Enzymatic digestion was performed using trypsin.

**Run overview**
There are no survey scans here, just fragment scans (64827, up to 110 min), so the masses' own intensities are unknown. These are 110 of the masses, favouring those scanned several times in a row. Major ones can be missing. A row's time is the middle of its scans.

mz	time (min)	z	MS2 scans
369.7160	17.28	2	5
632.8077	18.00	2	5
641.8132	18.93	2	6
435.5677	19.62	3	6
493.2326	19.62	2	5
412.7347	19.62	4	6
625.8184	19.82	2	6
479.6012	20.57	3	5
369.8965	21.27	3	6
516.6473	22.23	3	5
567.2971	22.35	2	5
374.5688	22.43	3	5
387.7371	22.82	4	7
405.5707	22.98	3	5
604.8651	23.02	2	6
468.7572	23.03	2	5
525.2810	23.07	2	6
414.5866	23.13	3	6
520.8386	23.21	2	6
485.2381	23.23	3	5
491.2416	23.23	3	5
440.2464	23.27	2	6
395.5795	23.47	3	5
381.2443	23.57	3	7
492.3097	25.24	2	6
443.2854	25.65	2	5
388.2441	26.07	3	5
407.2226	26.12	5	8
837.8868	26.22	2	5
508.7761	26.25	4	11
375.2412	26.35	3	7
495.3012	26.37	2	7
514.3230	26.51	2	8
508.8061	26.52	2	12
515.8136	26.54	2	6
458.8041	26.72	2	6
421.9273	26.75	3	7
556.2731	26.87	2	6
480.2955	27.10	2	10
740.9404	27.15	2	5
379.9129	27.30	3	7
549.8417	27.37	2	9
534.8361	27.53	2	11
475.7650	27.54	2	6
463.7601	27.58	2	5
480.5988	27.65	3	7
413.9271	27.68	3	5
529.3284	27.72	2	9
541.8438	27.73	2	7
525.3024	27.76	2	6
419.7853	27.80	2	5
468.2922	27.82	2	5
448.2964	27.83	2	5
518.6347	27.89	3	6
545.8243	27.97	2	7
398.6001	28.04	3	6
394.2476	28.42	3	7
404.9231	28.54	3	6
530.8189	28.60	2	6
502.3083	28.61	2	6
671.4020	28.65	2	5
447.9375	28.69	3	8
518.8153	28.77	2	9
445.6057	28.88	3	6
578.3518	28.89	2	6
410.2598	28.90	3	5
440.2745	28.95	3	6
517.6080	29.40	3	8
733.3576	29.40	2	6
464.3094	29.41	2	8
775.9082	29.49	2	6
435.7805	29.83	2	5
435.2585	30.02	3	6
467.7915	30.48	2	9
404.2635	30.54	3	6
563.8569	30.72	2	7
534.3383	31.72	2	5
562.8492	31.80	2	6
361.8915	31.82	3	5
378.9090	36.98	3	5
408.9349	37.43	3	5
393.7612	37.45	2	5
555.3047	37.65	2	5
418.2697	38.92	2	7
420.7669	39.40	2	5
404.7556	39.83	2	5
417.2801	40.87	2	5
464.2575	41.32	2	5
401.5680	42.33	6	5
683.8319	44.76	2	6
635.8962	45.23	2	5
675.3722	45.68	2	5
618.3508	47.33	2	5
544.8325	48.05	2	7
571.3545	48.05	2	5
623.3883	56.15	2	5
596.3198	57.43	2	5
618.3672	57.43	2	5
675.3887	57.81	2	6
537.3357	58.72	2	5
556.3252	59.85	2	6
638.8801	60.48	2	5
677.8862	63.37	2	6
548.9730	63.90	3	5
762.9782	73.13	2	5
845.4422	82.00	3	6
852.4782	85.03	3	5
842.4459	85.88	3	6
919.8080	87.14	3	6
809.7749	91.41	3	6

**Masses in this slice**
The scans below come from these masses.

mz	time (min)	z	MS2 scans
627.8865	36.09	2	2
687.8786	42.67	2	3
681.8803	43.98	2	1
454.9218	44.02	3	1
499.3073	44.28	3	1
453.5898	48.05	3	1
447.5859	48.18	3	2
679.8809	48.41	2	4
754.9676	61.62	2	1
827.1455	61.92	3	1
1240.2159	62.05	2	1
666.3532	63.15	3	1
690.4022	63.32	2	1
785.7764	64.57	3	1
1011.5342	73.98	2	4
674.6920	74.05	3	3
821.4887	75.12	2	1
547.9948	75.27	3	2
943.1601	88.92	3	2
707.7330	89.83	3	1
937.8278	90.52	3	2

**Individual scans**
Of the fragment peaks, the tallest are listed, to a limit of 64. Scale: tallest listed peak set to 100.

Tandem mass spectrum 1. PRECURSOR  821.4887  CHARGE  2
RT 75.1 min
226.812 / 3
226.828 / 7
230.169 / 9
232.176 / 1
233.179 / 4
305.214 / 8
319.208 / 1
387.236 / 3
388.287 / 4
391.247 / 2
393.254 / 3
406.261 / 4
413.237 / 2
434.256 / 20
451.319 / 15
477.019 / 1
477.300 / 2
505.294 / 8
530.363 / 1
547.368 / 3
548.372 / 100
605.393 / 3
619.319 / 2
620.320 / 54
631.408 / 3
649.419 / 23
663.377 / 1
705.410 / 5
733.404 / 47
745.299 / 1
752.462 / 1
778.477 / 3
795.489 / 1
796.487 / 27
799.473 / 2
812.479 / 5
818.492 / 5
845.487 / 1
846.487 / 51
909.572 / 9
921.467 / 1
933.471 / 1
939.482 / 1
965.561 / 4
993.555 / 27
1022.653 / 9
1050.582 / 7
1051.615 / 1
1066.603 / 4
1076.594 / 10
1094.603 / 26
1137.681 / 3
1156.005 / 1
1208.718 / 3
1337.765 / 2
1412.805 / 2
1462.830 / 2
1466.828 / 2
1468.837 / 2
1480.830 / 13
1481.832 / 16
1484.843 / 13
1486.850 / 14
Ion assignments: 451.319 (y1); 548.372 (y2); 649.419 (y3); 796.487 (y4); 909.572 (y5); 1022.653 (y6); 1137.681 (y7); 1208.718 (y8); 434.256 (b1); 505.294 (b2); 620.320 (b3); 733.404 (b4); 846.487 (b5); 993.555 (b6); 1094.603 (b7); 530.363 (y2-H2O); 631.408 (y3-H2O); 778.477 (y4-H2O); 1076.594 (b7-H2O); 406.261 (a1); 477.300 (a2); 705.410 (a4); 818.492 (a5); 965.561 (a6); 1066.603 (a7); 812.479 (parent-H2O++); 413.237 (int ADLI); 305.214 (intact tag)
Possible sequences: {"(tmtpro)-EADLIFTPK(tmtpro)": "99%"}

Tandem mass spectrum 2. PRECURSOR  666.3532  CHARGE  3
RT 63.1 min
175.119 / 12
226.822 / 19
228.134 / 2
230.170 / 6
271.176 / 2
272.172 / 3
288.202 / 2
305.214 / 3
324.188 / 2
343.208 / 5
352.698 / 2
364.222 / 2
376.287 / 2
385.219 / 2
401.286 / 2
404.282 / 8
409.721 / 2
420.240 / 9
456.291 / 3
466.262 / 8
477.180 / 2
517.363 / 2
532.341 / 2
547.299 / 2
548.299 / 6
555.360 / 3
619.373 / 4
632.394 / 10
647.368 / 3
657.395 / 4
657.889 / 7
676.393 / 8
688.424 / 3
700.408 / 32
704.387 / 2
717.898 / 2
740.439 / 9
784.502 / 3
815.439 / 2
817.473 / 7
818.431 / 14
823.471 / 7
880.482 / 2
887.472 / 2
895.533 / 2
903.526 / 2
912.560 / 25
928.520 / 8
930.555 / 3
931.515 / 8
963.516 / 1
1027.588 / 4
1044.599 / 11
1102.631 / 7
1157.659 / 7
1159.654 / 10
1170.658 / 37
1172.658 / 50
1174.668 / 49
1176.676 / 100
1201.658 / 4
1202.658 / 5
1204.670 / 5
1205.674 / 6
Ion assignments: 175.119 (y1); 272.172 (y2); 343.208 (y3); 456.291 (y4); 555.360 (y5); 740.439 (y8); 887.472 (y9); 532.341 (b2); 619.373 (b3); 676.393 (b4); 880.482 (b6); 823.471 (y9-CH4SO); 963.516 (b7-H2O); 305.214 (intact tag)
Possible sequences: {"(tmtpro)-NISGFGTEM(ox)GGAVIAPR": "90%"}
Likely interfering peptide: (tmtpro)-DQVGNILIR/2 at m/z 666.40, with 288.202 (y2); 401.286 (y3); 548.299 (b2); 647.368 (b3); 704.387 (b4); 784.502 (y7); 818.431 (b5); 912.560 (y8); 931.515 (b6); 1044.599 (b7)

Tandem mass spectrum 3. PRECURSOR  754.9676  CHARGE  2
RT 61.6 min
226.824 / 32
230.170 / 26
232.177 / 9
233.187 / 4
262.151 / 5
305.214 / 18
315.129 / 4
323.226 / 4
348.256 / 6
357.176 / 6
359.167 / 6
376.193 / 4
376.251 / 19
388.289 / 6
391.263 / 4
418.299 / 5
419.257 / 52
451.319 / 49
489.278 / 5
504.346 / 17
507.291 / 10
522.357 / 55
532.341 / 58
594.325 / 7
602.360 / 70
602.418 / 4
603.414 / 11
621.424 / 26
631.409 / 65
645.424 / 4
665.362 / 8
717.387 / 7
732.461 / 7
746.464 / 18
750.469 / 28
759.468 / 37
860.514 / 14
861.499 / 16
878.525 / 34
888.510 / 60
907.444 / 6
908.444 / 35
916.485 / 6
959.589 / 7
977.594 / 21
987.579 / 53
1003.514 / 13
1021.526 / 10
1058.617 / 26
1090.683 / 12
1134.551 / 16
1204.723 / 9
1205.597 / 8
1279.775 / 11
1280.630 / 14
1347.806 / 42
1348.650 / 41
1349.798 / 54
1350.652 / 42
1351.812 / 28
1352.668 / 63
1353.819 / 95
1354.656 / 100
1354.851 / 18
Ion assignments: 451.319 (y1); 522.357 (y2); 750.469 (y4); 977.594 (y6); 1090.683 (y7); 419.257 (b1); 532.341 (b2); 759.468 (b4); 987.579 (b6); 1058.617 (b7); 732.461 (y4-H2O); 959.589 (y6-H2O); 391.263 (a1); 504.346 (a2); 305.214 (intact tag)
Possible sequences: {"(tmtpro)-NINLDIAK(tmtpro)": "95%"}
Likely interfering peptide: (tmtpro)-AMSAQDLLNSR/2 at m/z 755.40, with 262.151 (y2); 376.193 (y3); 489.278 (y4); 507.291 (b2); 594.325 (b3); 602.360 (y5); 665.362 (b4); 717.387 (y6); 908.444 (b6); 916.485 (y8); 1003.514 (y9); 1021.526 (b7); 1134.551 (y10)

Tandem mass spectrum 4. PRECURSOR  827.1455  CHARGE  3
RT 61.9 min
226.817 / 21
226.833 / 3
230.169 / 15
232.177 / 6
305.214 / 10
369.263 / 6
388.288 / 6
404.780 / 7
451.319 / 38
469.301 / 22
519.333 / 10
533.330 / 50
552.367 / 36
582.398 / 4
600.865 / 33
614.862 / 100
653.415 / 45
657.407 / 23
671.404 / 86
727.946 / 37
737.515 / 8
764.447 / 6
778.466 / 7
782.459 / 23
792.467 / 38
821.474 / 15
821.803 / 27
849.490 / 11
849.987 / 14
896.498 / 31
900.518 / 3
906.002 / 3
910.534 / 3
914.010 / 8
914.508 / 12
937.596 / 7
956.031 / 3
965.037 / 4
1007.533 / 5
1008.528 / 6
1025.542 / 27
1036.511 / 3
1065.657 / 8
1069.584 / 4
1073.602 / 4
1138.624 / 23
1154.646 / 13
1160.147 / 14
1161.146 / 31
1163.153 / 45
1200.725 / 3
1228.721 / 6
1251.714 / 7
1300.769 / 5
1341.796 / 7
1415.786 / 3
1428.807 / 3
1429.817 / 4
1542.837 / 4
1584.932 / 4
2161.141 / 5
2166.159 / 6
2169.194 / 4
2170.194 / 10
Ion assignments: 451.319 (y1); 552.367 (y2); 653.415 (y3); 782.459 (y4); 896.498 (y5); 1025.542 (y6); 1138.624 (y7); 1251.714 (y8); 1542.837 (y10); 737.515 (b1); 369.263 (b1++); 404.780 (b2++); 937.596 (b3); 469.301 (b3++); 1065.657 (b4); 533.330 (b4++); 1228.721 (b5); 614.862 (b5++); 1341.796 (b6); 671.404 (b6++); 727.946 (b7++); 792.467 (b8++); 849.490 (b9++); 914.010 (b10++); 764.447 (y4-H2O); 1007.533 (y6-H2O); 1200.725 (a5); 821.474 (parent-NH3+++); 305.214 (intact tag); 821.803 (parent-NH3+++ M+1); 849.987 (b9++ M+1); 914.508 (b10++ M+1)
Possible sequences: {"(tmtpro)-K(tmtpro)AEQYLLENETTK(tmtpro)": "99%"}

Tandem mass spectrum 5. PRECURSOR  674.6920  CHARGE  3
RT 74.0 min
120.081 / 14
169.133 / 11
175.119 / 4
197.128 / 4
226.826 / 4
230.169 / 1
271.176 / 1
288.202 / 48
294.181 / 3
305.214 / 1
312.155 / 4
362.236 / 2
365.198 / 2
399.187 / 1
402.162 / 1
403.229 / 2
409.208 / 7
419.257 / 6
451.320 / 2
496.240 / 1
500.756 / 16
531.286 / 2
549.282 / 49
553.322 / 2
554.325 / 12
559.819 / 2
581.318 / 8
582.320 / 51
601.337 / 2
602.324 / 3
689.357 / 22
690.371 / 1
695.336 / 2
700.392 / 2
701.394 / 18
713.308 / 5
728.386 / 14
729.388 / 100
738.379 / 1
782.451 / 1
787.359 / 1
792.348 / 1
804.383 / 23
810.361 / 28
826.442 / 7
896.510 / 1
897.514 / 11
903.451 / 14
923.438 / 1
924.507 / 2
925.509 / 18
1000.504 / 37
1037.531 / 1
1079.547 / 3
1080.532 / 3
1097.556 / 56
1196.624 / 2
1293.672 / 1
Ion assignments: 175.119 (y1); 288.202 (y2); 403.229 (y3); 531.286 (y4); 602.324 (y5); 689.357 (y6); 804.383 (y7); 903.451 (y8); 1000.504 (y9); 500.756 (y9++); 1097.556 (y10); 549.282 (y10++); 1196.624 (y11); 1293.672 (y12); 362.236 (b1); 419.257 (b2); 582.320 (b3); 729.388 (b4); 826.442 (b5); 925.509 (b6); 271.176 (y2-NH3); 787.359 (y7-NH3); 1079.547 (y10-H2O); 1080.532 (y10-NH3); 554.325 (a3); 701.394 (a4); 897.514 (a6); 169.133 (int PV-CO); 197.128 (int PV); 294.181 (int PVP); 312.155 (int PVD); 399.187 (int PVDS); 402.162 (int DSAQ); 409.208 (int PPVD); 496.240 (int PPVDS); 120.081 (Imm-F); 305.214 (intact tag)
Possible sequences: {"(tmtpro)-GGYFPVPPVDSAQDIR": "99%"}

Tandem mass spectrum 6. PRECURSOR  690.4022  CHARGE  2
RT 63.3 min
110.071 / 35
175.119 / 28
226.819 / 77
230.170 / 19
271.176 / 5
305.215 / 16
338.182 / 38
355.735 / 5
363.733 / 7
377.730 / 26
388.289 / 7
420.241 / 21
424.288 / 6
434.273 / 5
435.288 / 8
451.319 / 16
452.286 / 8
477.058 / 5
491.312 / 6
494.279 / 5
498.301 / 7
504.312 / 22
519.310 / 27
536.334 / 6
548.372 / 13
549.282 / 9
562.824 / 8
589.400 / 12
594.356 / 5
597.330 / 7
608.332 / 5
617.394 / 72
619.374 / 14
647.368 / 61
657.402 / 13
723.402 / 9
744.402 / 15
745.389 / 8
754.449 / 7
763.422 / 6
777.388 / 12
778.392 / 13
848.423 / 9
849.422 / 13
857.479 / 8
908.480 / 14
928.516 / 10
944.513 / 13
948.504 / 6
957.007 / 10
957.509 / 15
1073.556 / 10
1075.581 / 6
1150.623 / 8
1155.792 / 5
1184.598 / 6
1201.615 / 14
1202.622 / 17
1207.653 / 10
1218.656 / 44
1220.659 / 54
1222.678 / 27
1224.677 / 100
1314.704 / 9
Ion assignments: 175.119 (y1); 657.402 (y6); 857.479 (y8); 928.516 (y9); 452.286 (b1); 594.356 (b3); 723.402 (b4); 908.480 (b6); 271.176 (y2-NH3); 420.241 (y8-H2O++); 1075.581 (b8-NH3); 424.288 (a1); 305.215 (intact tag)
Possible sequences: {"(tmtpro)-FAAEQGIALR": "90%"}

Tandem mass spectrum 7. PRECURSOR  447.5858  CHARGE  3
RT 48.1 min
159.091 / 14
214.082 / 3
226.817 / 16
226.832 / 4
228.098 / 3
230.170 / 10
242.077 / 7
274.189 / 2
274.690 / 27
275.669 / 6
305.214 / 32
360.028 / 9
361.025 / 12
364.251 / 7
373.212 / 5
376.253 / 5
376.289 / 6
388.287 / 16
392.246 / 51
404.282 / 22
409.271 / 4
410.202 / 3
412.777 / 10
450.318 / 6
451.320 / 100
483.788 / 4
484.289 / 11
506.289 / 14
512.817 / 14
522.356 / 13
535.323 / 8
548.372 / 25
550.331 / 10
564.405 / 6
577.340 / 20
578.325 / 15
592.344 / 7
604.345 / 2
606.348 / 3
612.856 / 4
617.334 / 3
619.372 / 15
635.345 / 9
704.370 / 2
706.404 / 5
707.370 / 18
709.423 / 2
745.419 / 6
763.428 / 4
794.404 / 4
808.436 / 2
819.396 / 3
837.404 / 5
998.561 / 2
Ion assignments: 451.320 (y1); 522.356 (y2); 619.372 (y3); 706.404 (y4); 763.428 (y5); 392.246 (b1); 578.325 (b2); 635.345 (b3); 819.396 (b5); 745.419 (y5-H2O); 373.212 (y5-H2O++); 617.334 (b3-H2O); 704.370 (b4-H2O); 364.251 (a1); 550.331 (a2); 242.077 (int GSD(-h2o)); 159.091 (Imm-W); 305.214 (intact tag)
Possible sequences: {"(tmtpro)-SWGSD(-h2o)AK(tmtpro)": "80%", "(tmtpro)-SWGS(-h2o)DAK(tmtpro)": "5%"}
These differ only in where the modification sits.

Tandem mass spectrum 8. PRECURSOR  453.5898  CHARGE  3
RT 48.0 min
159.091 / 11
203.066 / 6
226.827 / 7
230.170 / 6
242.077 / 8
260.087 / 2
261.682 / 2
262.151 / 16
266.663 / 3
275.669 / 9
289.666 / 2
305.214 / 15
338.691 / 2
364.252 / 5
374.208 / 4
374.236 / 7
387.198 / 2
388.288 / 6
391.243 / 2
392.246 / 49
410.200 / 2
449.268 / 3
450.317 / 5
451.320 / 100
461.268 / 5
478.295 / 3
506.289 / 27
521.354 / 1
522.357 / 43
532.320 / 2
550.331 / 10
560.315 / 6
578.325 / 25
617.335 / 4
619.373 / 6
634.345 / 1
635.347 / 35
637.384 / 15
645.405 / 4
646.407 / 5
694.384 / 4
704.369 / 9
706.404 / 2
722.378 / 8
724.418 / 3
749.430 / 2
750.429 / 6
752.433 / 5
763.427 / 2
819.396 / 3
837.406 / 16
Ion assignments: 451.320 (y1); 522.357 (y2); 261.682 (y2++); 637.384 (y3); 724.418 (y4); 392.246 (b1); 578.325 (b2); 635.347 (b3); 722.378 (b4); 837.406 (b5); 619.373 (y3-H2O); 706.404 (y4-H2O); 763.427 (y5-H2O); 560.315 (b2-H2O); 617.335 (b3-H2O); 704.369 (b4-H2O); 819.396 (b5-H2O); 364.252 (a1); 550.331 (a2); 694.384 (a4); 203.066 (int SD); 242.077 (int GSD-H2O); 260.087 (int GSD); 159.091 (Imm-W); 305.214 (intact tag)
Possible sequences: {"(tmtpro)-SWGSDAK(tmtpro)": "99%"}

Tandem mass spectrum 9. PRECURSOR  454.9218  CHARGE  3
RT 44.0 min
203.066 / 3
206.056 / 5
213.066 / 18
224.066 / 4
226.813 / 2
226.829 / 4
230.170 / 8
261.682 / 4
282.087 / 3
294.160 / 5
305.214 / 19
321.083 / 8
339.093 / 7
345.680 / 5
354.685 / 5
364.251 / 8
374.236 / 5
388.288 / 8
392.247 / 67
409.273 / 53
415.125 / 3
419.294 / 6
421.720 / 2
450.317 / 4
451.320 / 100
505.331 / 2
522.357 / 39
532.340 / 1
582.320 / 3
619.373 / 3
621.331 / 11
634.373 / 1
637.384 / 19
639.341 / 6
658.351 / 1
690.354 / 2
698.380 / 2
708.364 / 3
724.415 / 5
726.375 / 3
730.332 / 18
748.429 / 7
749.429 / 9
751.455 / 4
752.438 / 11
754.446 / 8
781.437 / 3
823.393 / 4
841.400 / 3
Relative to scan 8, this peptide measures about 4.00 Da heavier. Shared peaks include that scan's b1, y1, y2, y2++, y3 and y4. Moved by the same mass: scan 8's b2 to 582.320, b3 to 639.341, b4 to 726.375, b5 to 841.400.
Ion assignments: 451.320 (y1); 522.357 (y2); 261.682 (y2++); 637.384 (y3); 724.415 (y4); 781.437 (y5); 392.247 (b1); 582.320 (b2); 639.341 (b3); 726.375 (b4); 841.400 (b5); 505.331 (y2-NH3); 619.373 (y3-H2O); 621.331 (b3-H2O); 708.364 (b4-H2O); 823.393 (b5-H2O); 364.251 (a1); 698.380 (a4); 203.066 (int SD); 305.214 (intact tag)
Possible sequences: {"(tmtpro)-SW(kyn)GSDAK(tmtpro)": "90%"}

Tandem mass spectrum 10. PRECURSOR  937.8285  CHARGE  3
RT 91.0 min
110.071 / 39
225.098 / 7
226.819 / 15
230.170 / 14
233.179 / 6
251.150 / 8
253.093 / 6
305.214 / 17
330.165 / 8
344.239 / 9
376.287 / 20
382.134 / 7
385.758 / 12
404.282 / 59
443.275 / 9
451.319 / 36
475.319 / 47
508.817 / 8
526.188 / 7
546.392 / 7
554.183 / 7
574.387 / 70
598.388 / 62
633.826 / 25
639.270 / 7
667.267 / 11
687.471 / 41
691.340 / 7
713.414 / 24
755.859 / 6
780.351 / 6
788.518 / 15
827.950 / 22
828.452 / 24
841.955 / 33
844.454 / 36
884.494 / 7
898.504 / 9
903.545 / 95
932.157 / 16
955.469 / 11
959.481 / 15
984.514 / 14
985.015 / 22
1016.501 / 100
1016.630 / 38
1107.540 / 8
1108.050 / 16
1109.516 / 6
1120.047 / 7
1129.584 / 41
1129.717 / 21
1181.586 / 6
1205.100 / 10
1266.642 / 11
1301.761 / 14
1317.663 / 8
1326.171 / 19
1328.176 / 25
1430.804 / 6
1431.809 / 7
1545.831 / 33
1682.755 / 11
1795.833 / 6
Ion assignments: 451.319 (y1); 598.388 (y2); 713.414 (y3); 844.454 (y4); 959.481 (y5); 1016.501 (y6); 1129.584 (y7); 1266.642 (y8); 633.826 (y8++); 691.340 (y9++); 755.859 (y10++); 1682.755 (y12); 1795.833 (y13); 404.282 (b1); 475.319 (b2); 574.387 (b3); 687.471 (b4); 788.518 (b5); 903.545 (b6); 1016.630 (b7); 1129.717 (b8); 1301.761 (b10); 1430.804 (b11); 1545.831 (b12); 841.955 (b13++); 984.514 (b16++); 1107.540 (b18++); 376.287 (a1); 546.392 (a3); 932.157 (parent-NH3+++); 225.098 (int DH-CO); 251.150 (int HL); 253.093 (int DH); 330.165 (int LTD); 382.134 (int EDH); 110.071 (Imm-H); 305.214 (intact tag); 985.015 (b16++ M+1); 1108.050 (b18++ M+1); 1431.809 (b11 M+1)
Possible sequences: {"(tmtpro)-VAVLTDILGDEDHLGDMDFK(tmtpro)": "99%"}

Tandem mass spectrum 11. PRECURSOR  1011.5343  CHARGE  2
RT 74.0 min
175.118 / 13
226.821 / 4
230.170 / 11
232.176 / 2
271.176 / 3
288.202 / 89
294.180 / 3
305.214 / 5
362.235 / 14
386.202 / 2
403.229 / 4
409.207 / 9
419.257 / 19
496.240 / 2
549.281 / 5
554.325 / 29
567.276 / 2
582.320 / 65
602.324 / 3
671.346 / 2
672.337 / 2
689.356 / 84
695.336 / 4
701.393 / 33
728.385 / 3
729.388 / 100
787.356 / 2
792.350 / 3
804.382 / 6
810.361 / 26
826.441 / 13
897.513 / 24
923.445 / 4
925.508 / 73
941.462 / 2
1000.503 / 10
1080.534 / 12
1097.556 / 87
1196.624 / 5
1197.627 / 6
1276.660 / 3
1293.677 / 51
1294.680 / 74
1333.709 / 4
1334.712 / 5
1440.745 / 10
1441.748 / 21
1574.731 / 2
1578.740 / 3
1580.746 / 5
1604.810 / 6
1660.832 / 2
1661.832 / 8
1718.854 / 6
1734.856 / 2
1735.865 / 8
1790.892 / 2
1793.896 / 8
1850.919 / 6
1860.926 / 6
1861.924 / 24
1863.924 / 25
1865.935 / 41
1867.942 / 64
Same neutral mass as scan 5, in a different charge state and at about the same time. Shared peaks include that scan's y5, y6, y7, y9, y10, y10++, y11 and y12.
Ion assignments: 175.118 (y1); 288.202 (y2); 403.229 (y3); 602.324 (y5); 689.356 (y6); 804.382 (y7); 1000.503 (y9); 1097.556 (y10); 549.281 (y10++); 1196.624 (y11); 1293.677 (y12); 1440.745 (y13); 1660.832 (y15); 362.235 (b1); 419.257 (b2); 582.320 (b3); 729.388 (b4); 826.441 (b5); 925.508 (b6); 1333.709 (b10); 1734.856 (b14); 271.176 (y2-NH3); 386.202 (y3-NH3); 671.346 (y6-H2O); 787.356 (y7-NH3); 1080.534 (y10-NH3); 1276.660 (y12-NH3); 554.325 (a3); 701.393 (a4); 897.513 (a6); 294.180 (int PVP); 409.207 (int PPVD); 496.240 (int PPVDS); 567.276 (int PPVDSA); 305.214 (intact tag); 1197.627 (y11 M+1); 1294.680 (y12 M+1); 1334.712 (b10 M+1)
Possible sequences: {"(tmtpro)-GGYFPVPPVDSAQDIR": "99%"}

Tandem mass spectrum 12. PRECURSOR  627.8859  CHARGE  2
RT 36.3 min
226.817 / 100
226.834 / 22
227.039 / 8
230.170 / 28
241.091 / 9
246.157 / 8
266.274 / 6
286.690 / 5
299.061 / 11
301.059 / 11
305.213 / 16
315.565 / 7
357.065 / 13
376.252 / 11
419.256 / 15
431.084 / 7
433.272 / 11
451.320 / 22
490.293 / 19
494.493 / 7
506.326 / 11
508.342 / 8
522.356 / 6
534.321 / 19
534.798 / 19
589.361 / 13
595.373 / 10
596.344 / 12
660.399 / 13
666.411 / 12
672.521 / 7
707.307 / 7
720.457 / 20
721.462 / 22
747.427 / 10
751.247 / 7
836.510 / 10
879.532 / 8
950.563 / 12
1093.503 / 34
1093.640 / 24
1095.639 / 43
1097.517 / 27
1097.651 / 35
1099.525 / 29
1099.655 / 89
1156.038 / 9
Ion assignments: 451.320 (y1); 508.342 (y2); 595.373 (y3); 666.411 (y4); 836.510 (y6); 419.256 (b1); 490.293 (b2); 589.361 (b3); 660.399 (b4); 747.427 (b5); 305.213 (intact tag)
Possible sequences: {"(tmtpro)-NAVASGK(tmtpro)": "99%"}

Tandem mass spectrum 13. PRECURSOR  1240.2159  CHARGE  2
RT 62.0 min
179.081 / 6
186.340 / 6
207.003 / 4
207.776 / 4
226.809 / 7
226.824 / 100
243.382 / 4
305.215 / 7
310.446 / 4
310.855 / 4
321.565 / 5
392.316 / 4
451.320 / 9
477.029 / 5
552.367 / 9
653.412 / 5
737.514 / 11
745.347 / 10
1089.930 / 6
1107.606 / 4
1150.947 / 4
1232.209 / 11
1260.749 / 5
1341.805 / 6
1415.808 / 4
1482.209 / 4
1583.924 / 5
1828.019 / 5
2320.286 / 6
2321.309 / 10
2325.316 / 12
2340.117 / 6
The same neutral mass as scan 4, at another charge and at about the same time. Recurring here: scan 4's b1, b6, y1, y2 and y3.
Ion assignments: 451.320 (y1); 552.367 (y2); 653.412 (y3); 737.514 (b1); 1341.805 (b6); 1583.924 (b8); 305.215 (intact tag)
Possible sequences: {"(tmtpro)-K(tmtpro)AEQYLLENETTK(tmtpro)": "99%"}

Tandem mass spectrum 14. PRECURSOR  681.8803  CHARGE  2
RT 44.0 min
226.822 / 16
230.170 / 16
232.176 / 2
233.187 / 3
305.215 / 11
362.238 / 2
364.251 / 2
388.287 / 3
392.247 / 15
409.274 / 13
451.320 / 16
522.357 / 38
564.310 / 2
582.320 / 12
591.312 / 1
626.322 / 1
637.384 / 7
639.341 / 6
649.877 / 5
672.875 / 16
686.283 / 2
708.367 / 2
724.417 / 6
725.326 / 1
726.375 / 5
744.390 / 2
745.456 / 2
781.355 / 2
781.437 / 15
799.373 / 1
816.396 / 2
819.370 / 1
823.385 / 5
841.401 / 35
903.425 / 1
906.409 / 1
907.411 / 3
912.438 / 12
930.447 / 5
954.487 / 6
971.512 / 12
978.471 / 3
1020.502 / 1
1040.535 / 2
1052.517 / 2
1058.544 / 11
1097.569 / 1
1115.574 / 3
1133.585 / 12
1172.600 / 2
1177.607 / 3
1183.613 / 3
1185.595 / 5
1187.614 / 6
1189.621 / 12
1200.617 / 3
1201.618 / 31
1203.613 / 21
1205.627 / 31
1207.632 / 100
The same neutral mass as scan 9, at another charge and at about the same time. Recurring here: scan 9's b3, b4, b5, y1, y2, y3, y4 and y5.
Ion assignments: 451.320 (y1); 522.357 (y2); 637.384 (y3); 724.417 (y4); 781.437 (y5); 971.512 (y6); 392.247 (b1); 582.320 (b2); 639.341 (b3); 726.375 (b4); 841.401 (b5); 912.438 (b6); 954.487 (y6-NH3); 564.310 (b2-H2O); 708.367 (b4-H2O); 823.385 (b5-H2O); 364.251 (a1); 672.875 (parent-H2O++); 305.215 (intact tag)
Possible sequences: {"(tmtpro)-SW(kyn)GSDAK(tmtpro)": "90%"}

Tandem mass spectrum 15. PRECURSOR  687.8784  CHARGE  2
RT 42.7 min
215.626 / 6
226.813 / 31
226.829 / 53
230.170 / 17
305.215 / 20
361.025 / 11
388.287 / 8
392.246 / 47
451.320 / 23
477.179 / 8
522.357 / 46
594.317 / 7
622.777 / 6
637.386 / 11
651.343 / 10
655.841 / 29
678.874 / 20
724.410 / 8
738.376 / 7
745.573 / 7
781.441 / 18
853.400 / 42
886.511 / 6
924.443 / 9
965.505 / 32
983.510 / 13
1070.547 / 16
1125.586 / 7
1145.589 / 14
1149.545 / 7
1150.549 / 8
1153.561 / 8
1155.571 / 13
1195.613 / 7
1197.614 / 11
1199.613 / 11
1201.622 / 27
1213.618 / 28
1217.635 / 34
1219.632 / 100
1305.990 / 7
Against scan 8, the neutral mass is about 15.99 Da heavier. Shared peaks include that scan's b1, y1, y2, y3 and y4. Shifted by that mass: that scan's b2 to 594.317, b3 to 651.343, b4 to 738.376, b5 to 853.400.
Ion assignments: 451.320 (y1); 522.357 (y2); 637.386 (y3); 724.410 (y4); 781.441 (y5); 983.510 (y6); 392.246 (b1); 594.317 (b2); 651.343 (b3); 738.376 (b4); 853.400 (b5); 924.443 (b6); 965.505 (y6-H2O); 678.874 (parent-H2O++); 305.215 (intact tag)
Possible sequences: {"(tmtpro)-SW(ox)GSDAK(tmtpro)": "90%"}

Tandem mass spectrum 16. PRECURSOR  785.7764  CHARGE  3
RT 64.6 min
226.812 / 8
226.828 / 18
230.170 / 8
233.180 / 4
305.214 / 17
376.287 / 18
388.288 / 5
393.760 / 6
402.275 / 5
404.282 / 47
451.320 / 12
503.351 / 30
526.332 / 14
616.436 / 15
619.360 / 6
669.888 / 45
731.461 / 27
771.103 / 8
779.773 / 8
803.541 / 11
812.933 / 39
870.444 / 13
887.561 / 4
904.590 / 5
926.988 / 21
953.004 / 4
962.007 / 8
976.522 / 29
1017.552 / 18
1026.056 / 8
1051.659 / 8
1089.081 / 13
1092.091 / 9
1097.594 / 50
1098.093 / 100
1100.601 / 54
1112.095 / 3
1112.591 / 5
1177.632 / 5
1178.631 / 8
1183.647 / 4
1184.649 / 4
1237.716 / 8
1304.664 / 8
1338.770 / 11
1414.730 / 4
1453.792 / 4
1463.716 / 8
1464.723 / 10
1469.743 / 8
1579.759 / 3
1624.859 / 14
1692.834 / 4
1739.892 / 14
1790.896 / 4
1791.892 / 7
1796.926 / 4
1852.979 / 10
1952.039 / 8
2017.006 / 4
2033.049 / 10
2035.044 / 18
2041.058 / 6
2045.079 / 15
Ion assignments: 451.320 (y1); 803.541 (y4); 402.275 (y4++); 904.590 (y5); 1051.659 (y6); 526.332 (y6++); 1237.716 (y8); 619.360 (y8++); 1338.770 (y9); 669.888 (y9++); 1453.792 (y10); 1624.859 (y12); 812.933 (y12++); 1739.892 (y13); 870.444 (y13++); 1852.979 (y14); 926.988 (y14++); 1952.039 (y15); 976.522 (y15++); 404.282 (b1); 503.351 (b2); 616.436 (b3); 731.461 (b4); 1017.552 (b7); 1304.664 (b10); 953.004 (b15++); 393.760 (y4-NH3++); 887.561 (y5-NH3); 376.287 (a1); 779.773 (parent-H2O+++); 305.214 (intact tag)
Possible sequences: {"(tmtpro)-VVIDGNDTGEFTPVRK(tmtpro)": "99%"}

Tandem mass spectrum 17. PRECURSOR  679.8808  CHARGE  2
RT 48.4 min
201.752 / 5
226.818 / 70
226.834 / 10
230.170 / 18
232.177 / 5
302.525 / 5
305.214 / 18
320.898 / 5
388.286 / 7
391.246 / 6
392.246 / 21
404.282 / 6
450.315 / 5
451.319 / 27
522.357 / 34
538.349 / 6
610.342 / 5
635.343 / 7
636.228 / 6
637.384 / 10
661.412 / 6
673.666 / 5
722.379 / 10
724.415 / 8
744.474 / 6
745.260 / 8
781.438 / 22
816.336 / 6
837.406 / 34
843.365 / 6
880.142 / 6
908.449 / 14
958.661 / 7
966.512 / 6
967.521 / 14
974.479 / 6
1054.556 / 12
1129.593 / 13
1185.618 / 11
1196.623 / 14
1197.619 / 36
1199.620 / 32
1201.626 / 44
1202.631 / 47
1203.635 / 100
The same neutral mass as scan 8, in a different charge state and at about the same time. Recurring here: scan 8's b1, b3, b4, b5, y1, y2, y3 and y4.
Ion assignments: 451.319 (y1); 522.357 (y2); 637.384 (y3); 724.415 (y4); 781.438 (y5); 967.521 (y6); 392.246 (b1); 635.343 (b3); 722.379 (b4); 837.406 (b5); 908.449 (b6); 305.214 (intact tag)
Possible sequences: {"(tmtpro)-SWGSDAK(tmtpro)": "99%"}

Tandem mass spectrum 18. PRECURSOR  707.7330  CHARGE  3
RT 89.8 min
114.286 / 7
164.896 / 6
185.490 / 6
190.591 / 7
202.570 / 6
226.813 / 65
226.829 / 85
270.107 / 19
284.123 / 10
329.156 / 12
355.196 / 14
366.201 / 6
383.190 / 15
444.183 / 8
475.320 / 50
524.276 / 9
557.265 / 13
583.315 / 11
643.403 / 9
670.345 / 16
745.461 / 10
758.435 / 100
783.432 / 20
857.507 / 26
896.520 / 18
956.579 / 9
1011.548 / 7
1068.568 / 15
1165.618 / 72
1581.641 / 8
Ion assignments: 329.156 (y3); 444.183 (y4); 557.265 (y5); 670.345 (y6); 783.432 (y7); 896.520 (y8); 1011.548 (y9); 1068.568 (y10); 1165.618 (y11); 583.315 (y11++); 475.320 (b2); 643.403 (b4); 758.435 (b5); 857.507 (b6); 956.579 (b7); 270.107 (int PGD); 284.123 (int PAD); 383.190 (int PADV)
Possible sequences: {"(tmtpro)-GLPADVVPGDILLLDD(-h2o)GR": "85%"}

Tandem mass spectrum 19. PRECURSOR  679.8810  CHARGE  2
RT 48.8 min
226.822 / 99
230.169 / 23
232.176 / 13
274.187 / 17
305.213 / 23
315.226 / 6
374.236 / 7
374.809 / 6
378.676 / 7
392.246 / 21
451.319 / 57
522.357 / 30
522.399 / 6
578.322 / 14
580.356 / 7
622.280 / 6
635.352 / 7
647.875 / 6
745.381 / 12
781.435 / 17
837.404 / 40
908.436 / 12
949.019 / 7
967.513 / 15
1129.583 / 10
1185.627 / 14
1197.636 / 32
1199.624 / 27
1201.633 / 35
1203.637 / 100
Same neutral mass as scan 8, in a different charge state. The peaks in common include scan 8's b1, b2, b3, b5, y1 and y2.
Ion assignments: 451.319 (y1); 522.357 (y2); 781.435 (y5); 967.513 (y6); 392.246 (b1); 578.322 (b2); 635.352 (b3); 837.404 (b5); 908.436 (b6); 305.213 (intact tag)
Possible sequences: {"(tmtpro)-SWGSDAK(tmtpro)": "99%"}

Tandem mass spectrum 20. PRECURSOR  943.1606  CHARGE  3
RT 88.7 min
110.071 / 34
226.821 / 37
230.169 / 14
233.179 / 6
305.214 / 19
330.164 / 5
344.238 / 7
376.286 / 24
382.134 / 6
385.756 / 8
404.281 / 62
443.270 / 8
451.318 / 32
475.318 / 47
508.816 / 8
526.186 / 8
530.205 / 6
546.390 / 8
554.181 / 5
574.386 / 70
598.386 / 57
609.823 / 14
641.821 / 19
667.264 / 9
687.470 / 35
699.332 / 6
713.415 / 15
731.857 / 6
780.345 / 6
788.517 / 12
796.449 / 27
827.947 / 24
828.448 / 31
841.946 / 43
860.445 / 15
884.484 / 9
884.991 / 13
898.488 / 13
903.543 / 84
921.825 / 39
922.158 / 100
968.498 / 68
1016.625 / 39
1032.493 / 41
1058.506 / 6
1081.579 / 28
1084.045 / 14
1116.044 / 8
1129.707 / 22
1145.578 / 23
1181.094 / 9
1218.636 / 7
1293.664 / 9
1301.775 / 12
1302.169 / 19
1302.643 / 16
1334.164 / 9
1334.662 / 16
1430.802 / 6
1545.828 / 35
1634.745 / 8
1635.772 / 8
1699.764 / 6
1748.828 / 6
Compared with scan 10, the neutral mass is about 16.00 Da heavier. Recurring here: that scan's b7, b8, b11, b12, b13++, y1, y2 and y3. Moved by the same mass, divided by the ion's charge: scan 10's y4 to 860.445, y6 to 1032.493, y7 to 1145.578, y8++ to 641.821, y9++ to 699.332.
Ion assignments: 451.318 (y1); 598.386 (y2); 713.415 (y3); 860.445 (y4); 1032.493 (y6); 1145.578 (y7); 641.821 (y8++); 699.332 (y9++); 404.281 (b1); 475.318 (b2); 574.386 (b3); 687.470 (b4); 788.517 (b5); 903.543 (b6); 1016.625 (b7); 1129.707 (b8); 1430.802 (b11); 1545.828 (b12); 841.946 (b13++); 898.488 (b14++); 796.449 (y4-CH4SO); 968.498 (y6-CH4SO); 1081.579 (y7-CH4SO); 1218.636 (y8-CH4SO); 609.823 (y8-CH4SO++); 1634.745 (y12-CH4SO); 376.286 (a1); 546.390 (a3); 921.825 (parent-CH4SO+++); 330.164 (int LTD); 382.134 (int EDH); 110.071 (Imm-H); 305.214 (intact tag); 922.158 (parent-CH4SO+++ M+1)
Possible sequences: {"(tmtpro)-VAVLTDILGDEDHLGDM(ox)DFK(tmtpro)": "99%"}

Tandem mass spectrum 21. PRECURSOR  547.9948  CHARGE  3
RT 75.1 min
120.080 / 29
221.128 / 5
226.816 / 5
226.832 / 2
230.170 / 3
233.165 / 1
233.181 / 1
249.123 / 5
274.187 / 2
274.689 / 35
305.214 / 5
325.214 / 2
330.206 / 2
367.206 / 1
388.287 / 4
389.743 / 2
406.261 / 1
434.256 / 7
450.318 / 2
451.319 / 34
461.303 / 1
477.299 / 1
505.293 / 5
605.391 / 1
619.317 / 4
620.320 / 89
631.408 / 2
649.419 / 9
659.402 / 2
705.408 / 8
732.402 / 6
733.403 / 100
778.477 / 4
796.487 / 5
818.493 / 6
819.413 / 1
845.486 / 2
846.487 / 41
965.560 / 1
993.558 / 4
The same neutral mass as scan 1, at another charge and at about the same time. Shared peaks include that scan's b2, b3, b4, b5, b6, y1, y3 and y4.
Ion assignments: 451.319 (y1); 274.689 (y2++); 649.419 (y3); 325.214 (y3++); 796.487 (y4); 434.256 (b1); 505.293 (b2); 620.320 (b3); 733.403 (b4); 846.487 (b5); 993.558 (b6); 631.408 (y3-H2O); 778.477 (y4-H2O); 389.743 (y4-H2O++); 406.261 (a1); 477.299 (a2); 705.408 (a4); 818.493 (a5); 965.560 (a6); 221.128 (int FT-CO); 249.123 (int FT); 120.080 (Imm-F); 305.214 (intact tag)
Possible sequences: {"(tmtpro)-EADLIFTPK(tmtpro)": "99%"}

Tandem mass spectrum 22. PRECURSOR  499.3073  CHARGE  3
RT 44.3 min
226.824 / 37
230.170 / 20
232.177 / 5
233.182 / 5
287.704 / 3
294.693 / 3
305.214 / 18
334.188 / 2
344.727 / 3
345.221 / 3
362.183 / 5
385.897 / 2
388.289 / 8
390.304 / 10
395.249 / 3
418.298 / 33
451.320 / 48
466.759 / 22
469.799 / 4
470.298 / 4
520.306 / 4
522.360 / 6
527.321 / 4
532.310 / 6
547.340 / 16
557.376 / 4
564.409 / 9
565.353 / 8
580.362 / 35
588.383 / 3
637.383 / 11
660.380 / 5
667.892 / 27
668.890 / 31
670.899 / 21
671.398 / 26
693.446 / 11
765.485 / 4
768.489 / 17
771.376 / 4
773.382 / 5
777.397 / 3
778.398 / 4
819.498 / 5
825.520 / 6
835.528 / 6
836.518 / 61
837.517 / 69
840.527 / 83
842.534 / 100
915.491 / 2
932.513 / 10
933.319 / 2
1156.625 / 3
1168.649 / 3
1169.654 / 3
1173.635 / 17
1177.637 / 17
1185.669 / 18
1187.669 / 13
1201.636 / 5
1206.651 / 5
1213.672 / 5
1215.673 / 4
Ion assignments: 451.320 (y1); 564.409 (y2); 418.298 (b1); 287.704 (b2++); 344.727 (b3++); 932.513 (b5); 466.759 (b5++); 557.376 (b2-NH3); 915.491 (b5-NH3); 390.304 (a1); 305.214 (intact tag)
Possible sequences: {"(tmtpro)-LRNEDIK(tmtpro)": "90%"}

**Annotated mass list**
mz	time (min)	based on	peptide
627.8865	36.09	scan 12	(tmtpro)-NAVASGK(tmtpro)
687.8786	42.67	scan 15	(tmtpro)-SW(ox)GSDAK(tmtpro)
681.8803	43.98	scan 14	(tmtpro)-SW(kyn)GSDAK(tmtpro)
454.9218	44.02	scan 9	(tmtpro)-SW(kyn)GSDAK(tmtpro)
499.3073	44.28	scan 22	(tmtpro)-LRNEDIK(tmtpro)
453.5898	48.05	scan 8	(tmtpro)-SWGSDAK(tmtpro)
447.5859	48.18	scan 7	(tmtpro)-SWGSD(-h2o)AK(tmtpro) (site uncertain)
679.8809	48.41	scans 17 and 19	(tmtpro)-SWGSDAK(tmtpro)
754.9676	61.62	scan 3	(tmtpro)-NINLDIAK(tmtpro)
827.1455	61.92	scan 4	(tmtpro)-K(tmtpro)AEQYLLENETTK(tmtpro)
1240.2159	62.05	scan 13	(tmtpro)-K(tmtpro)AEQYLLENETTK(tmtpro)
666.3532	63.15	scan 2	(tmtpro)-NISGFGTEM(ox)GGAVIAPR
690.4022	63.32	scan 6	(tmtpro)-FAAEQGIALR
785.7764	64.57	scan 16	(tmtpro)-VVIDGNDTGEFTPVRK(tmtpro)
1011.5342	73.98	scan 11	(tmtpro)-GGYFPVPPVDSAQDIR
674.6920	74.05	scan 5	(tmtpro)-GGYFPVPPVDSAQDIR
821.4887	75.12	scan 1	(tmtpro)-EADLIFTPK(tmtpro)
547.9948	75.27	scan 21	(tmtpro)-EADLIFTPK(tmtpro)
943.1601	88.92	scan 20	(tmtpro)-VAVLTDILGDEDHLGDM(ox)DFK(tmtpro)
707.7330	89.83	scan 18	(tmtpro)-GLPADVVPGDILLLDD(-h2o)GR
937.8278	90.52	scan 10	(tmtpro)-VAVLTDILGDEDHLGDMDFK(tmtpro)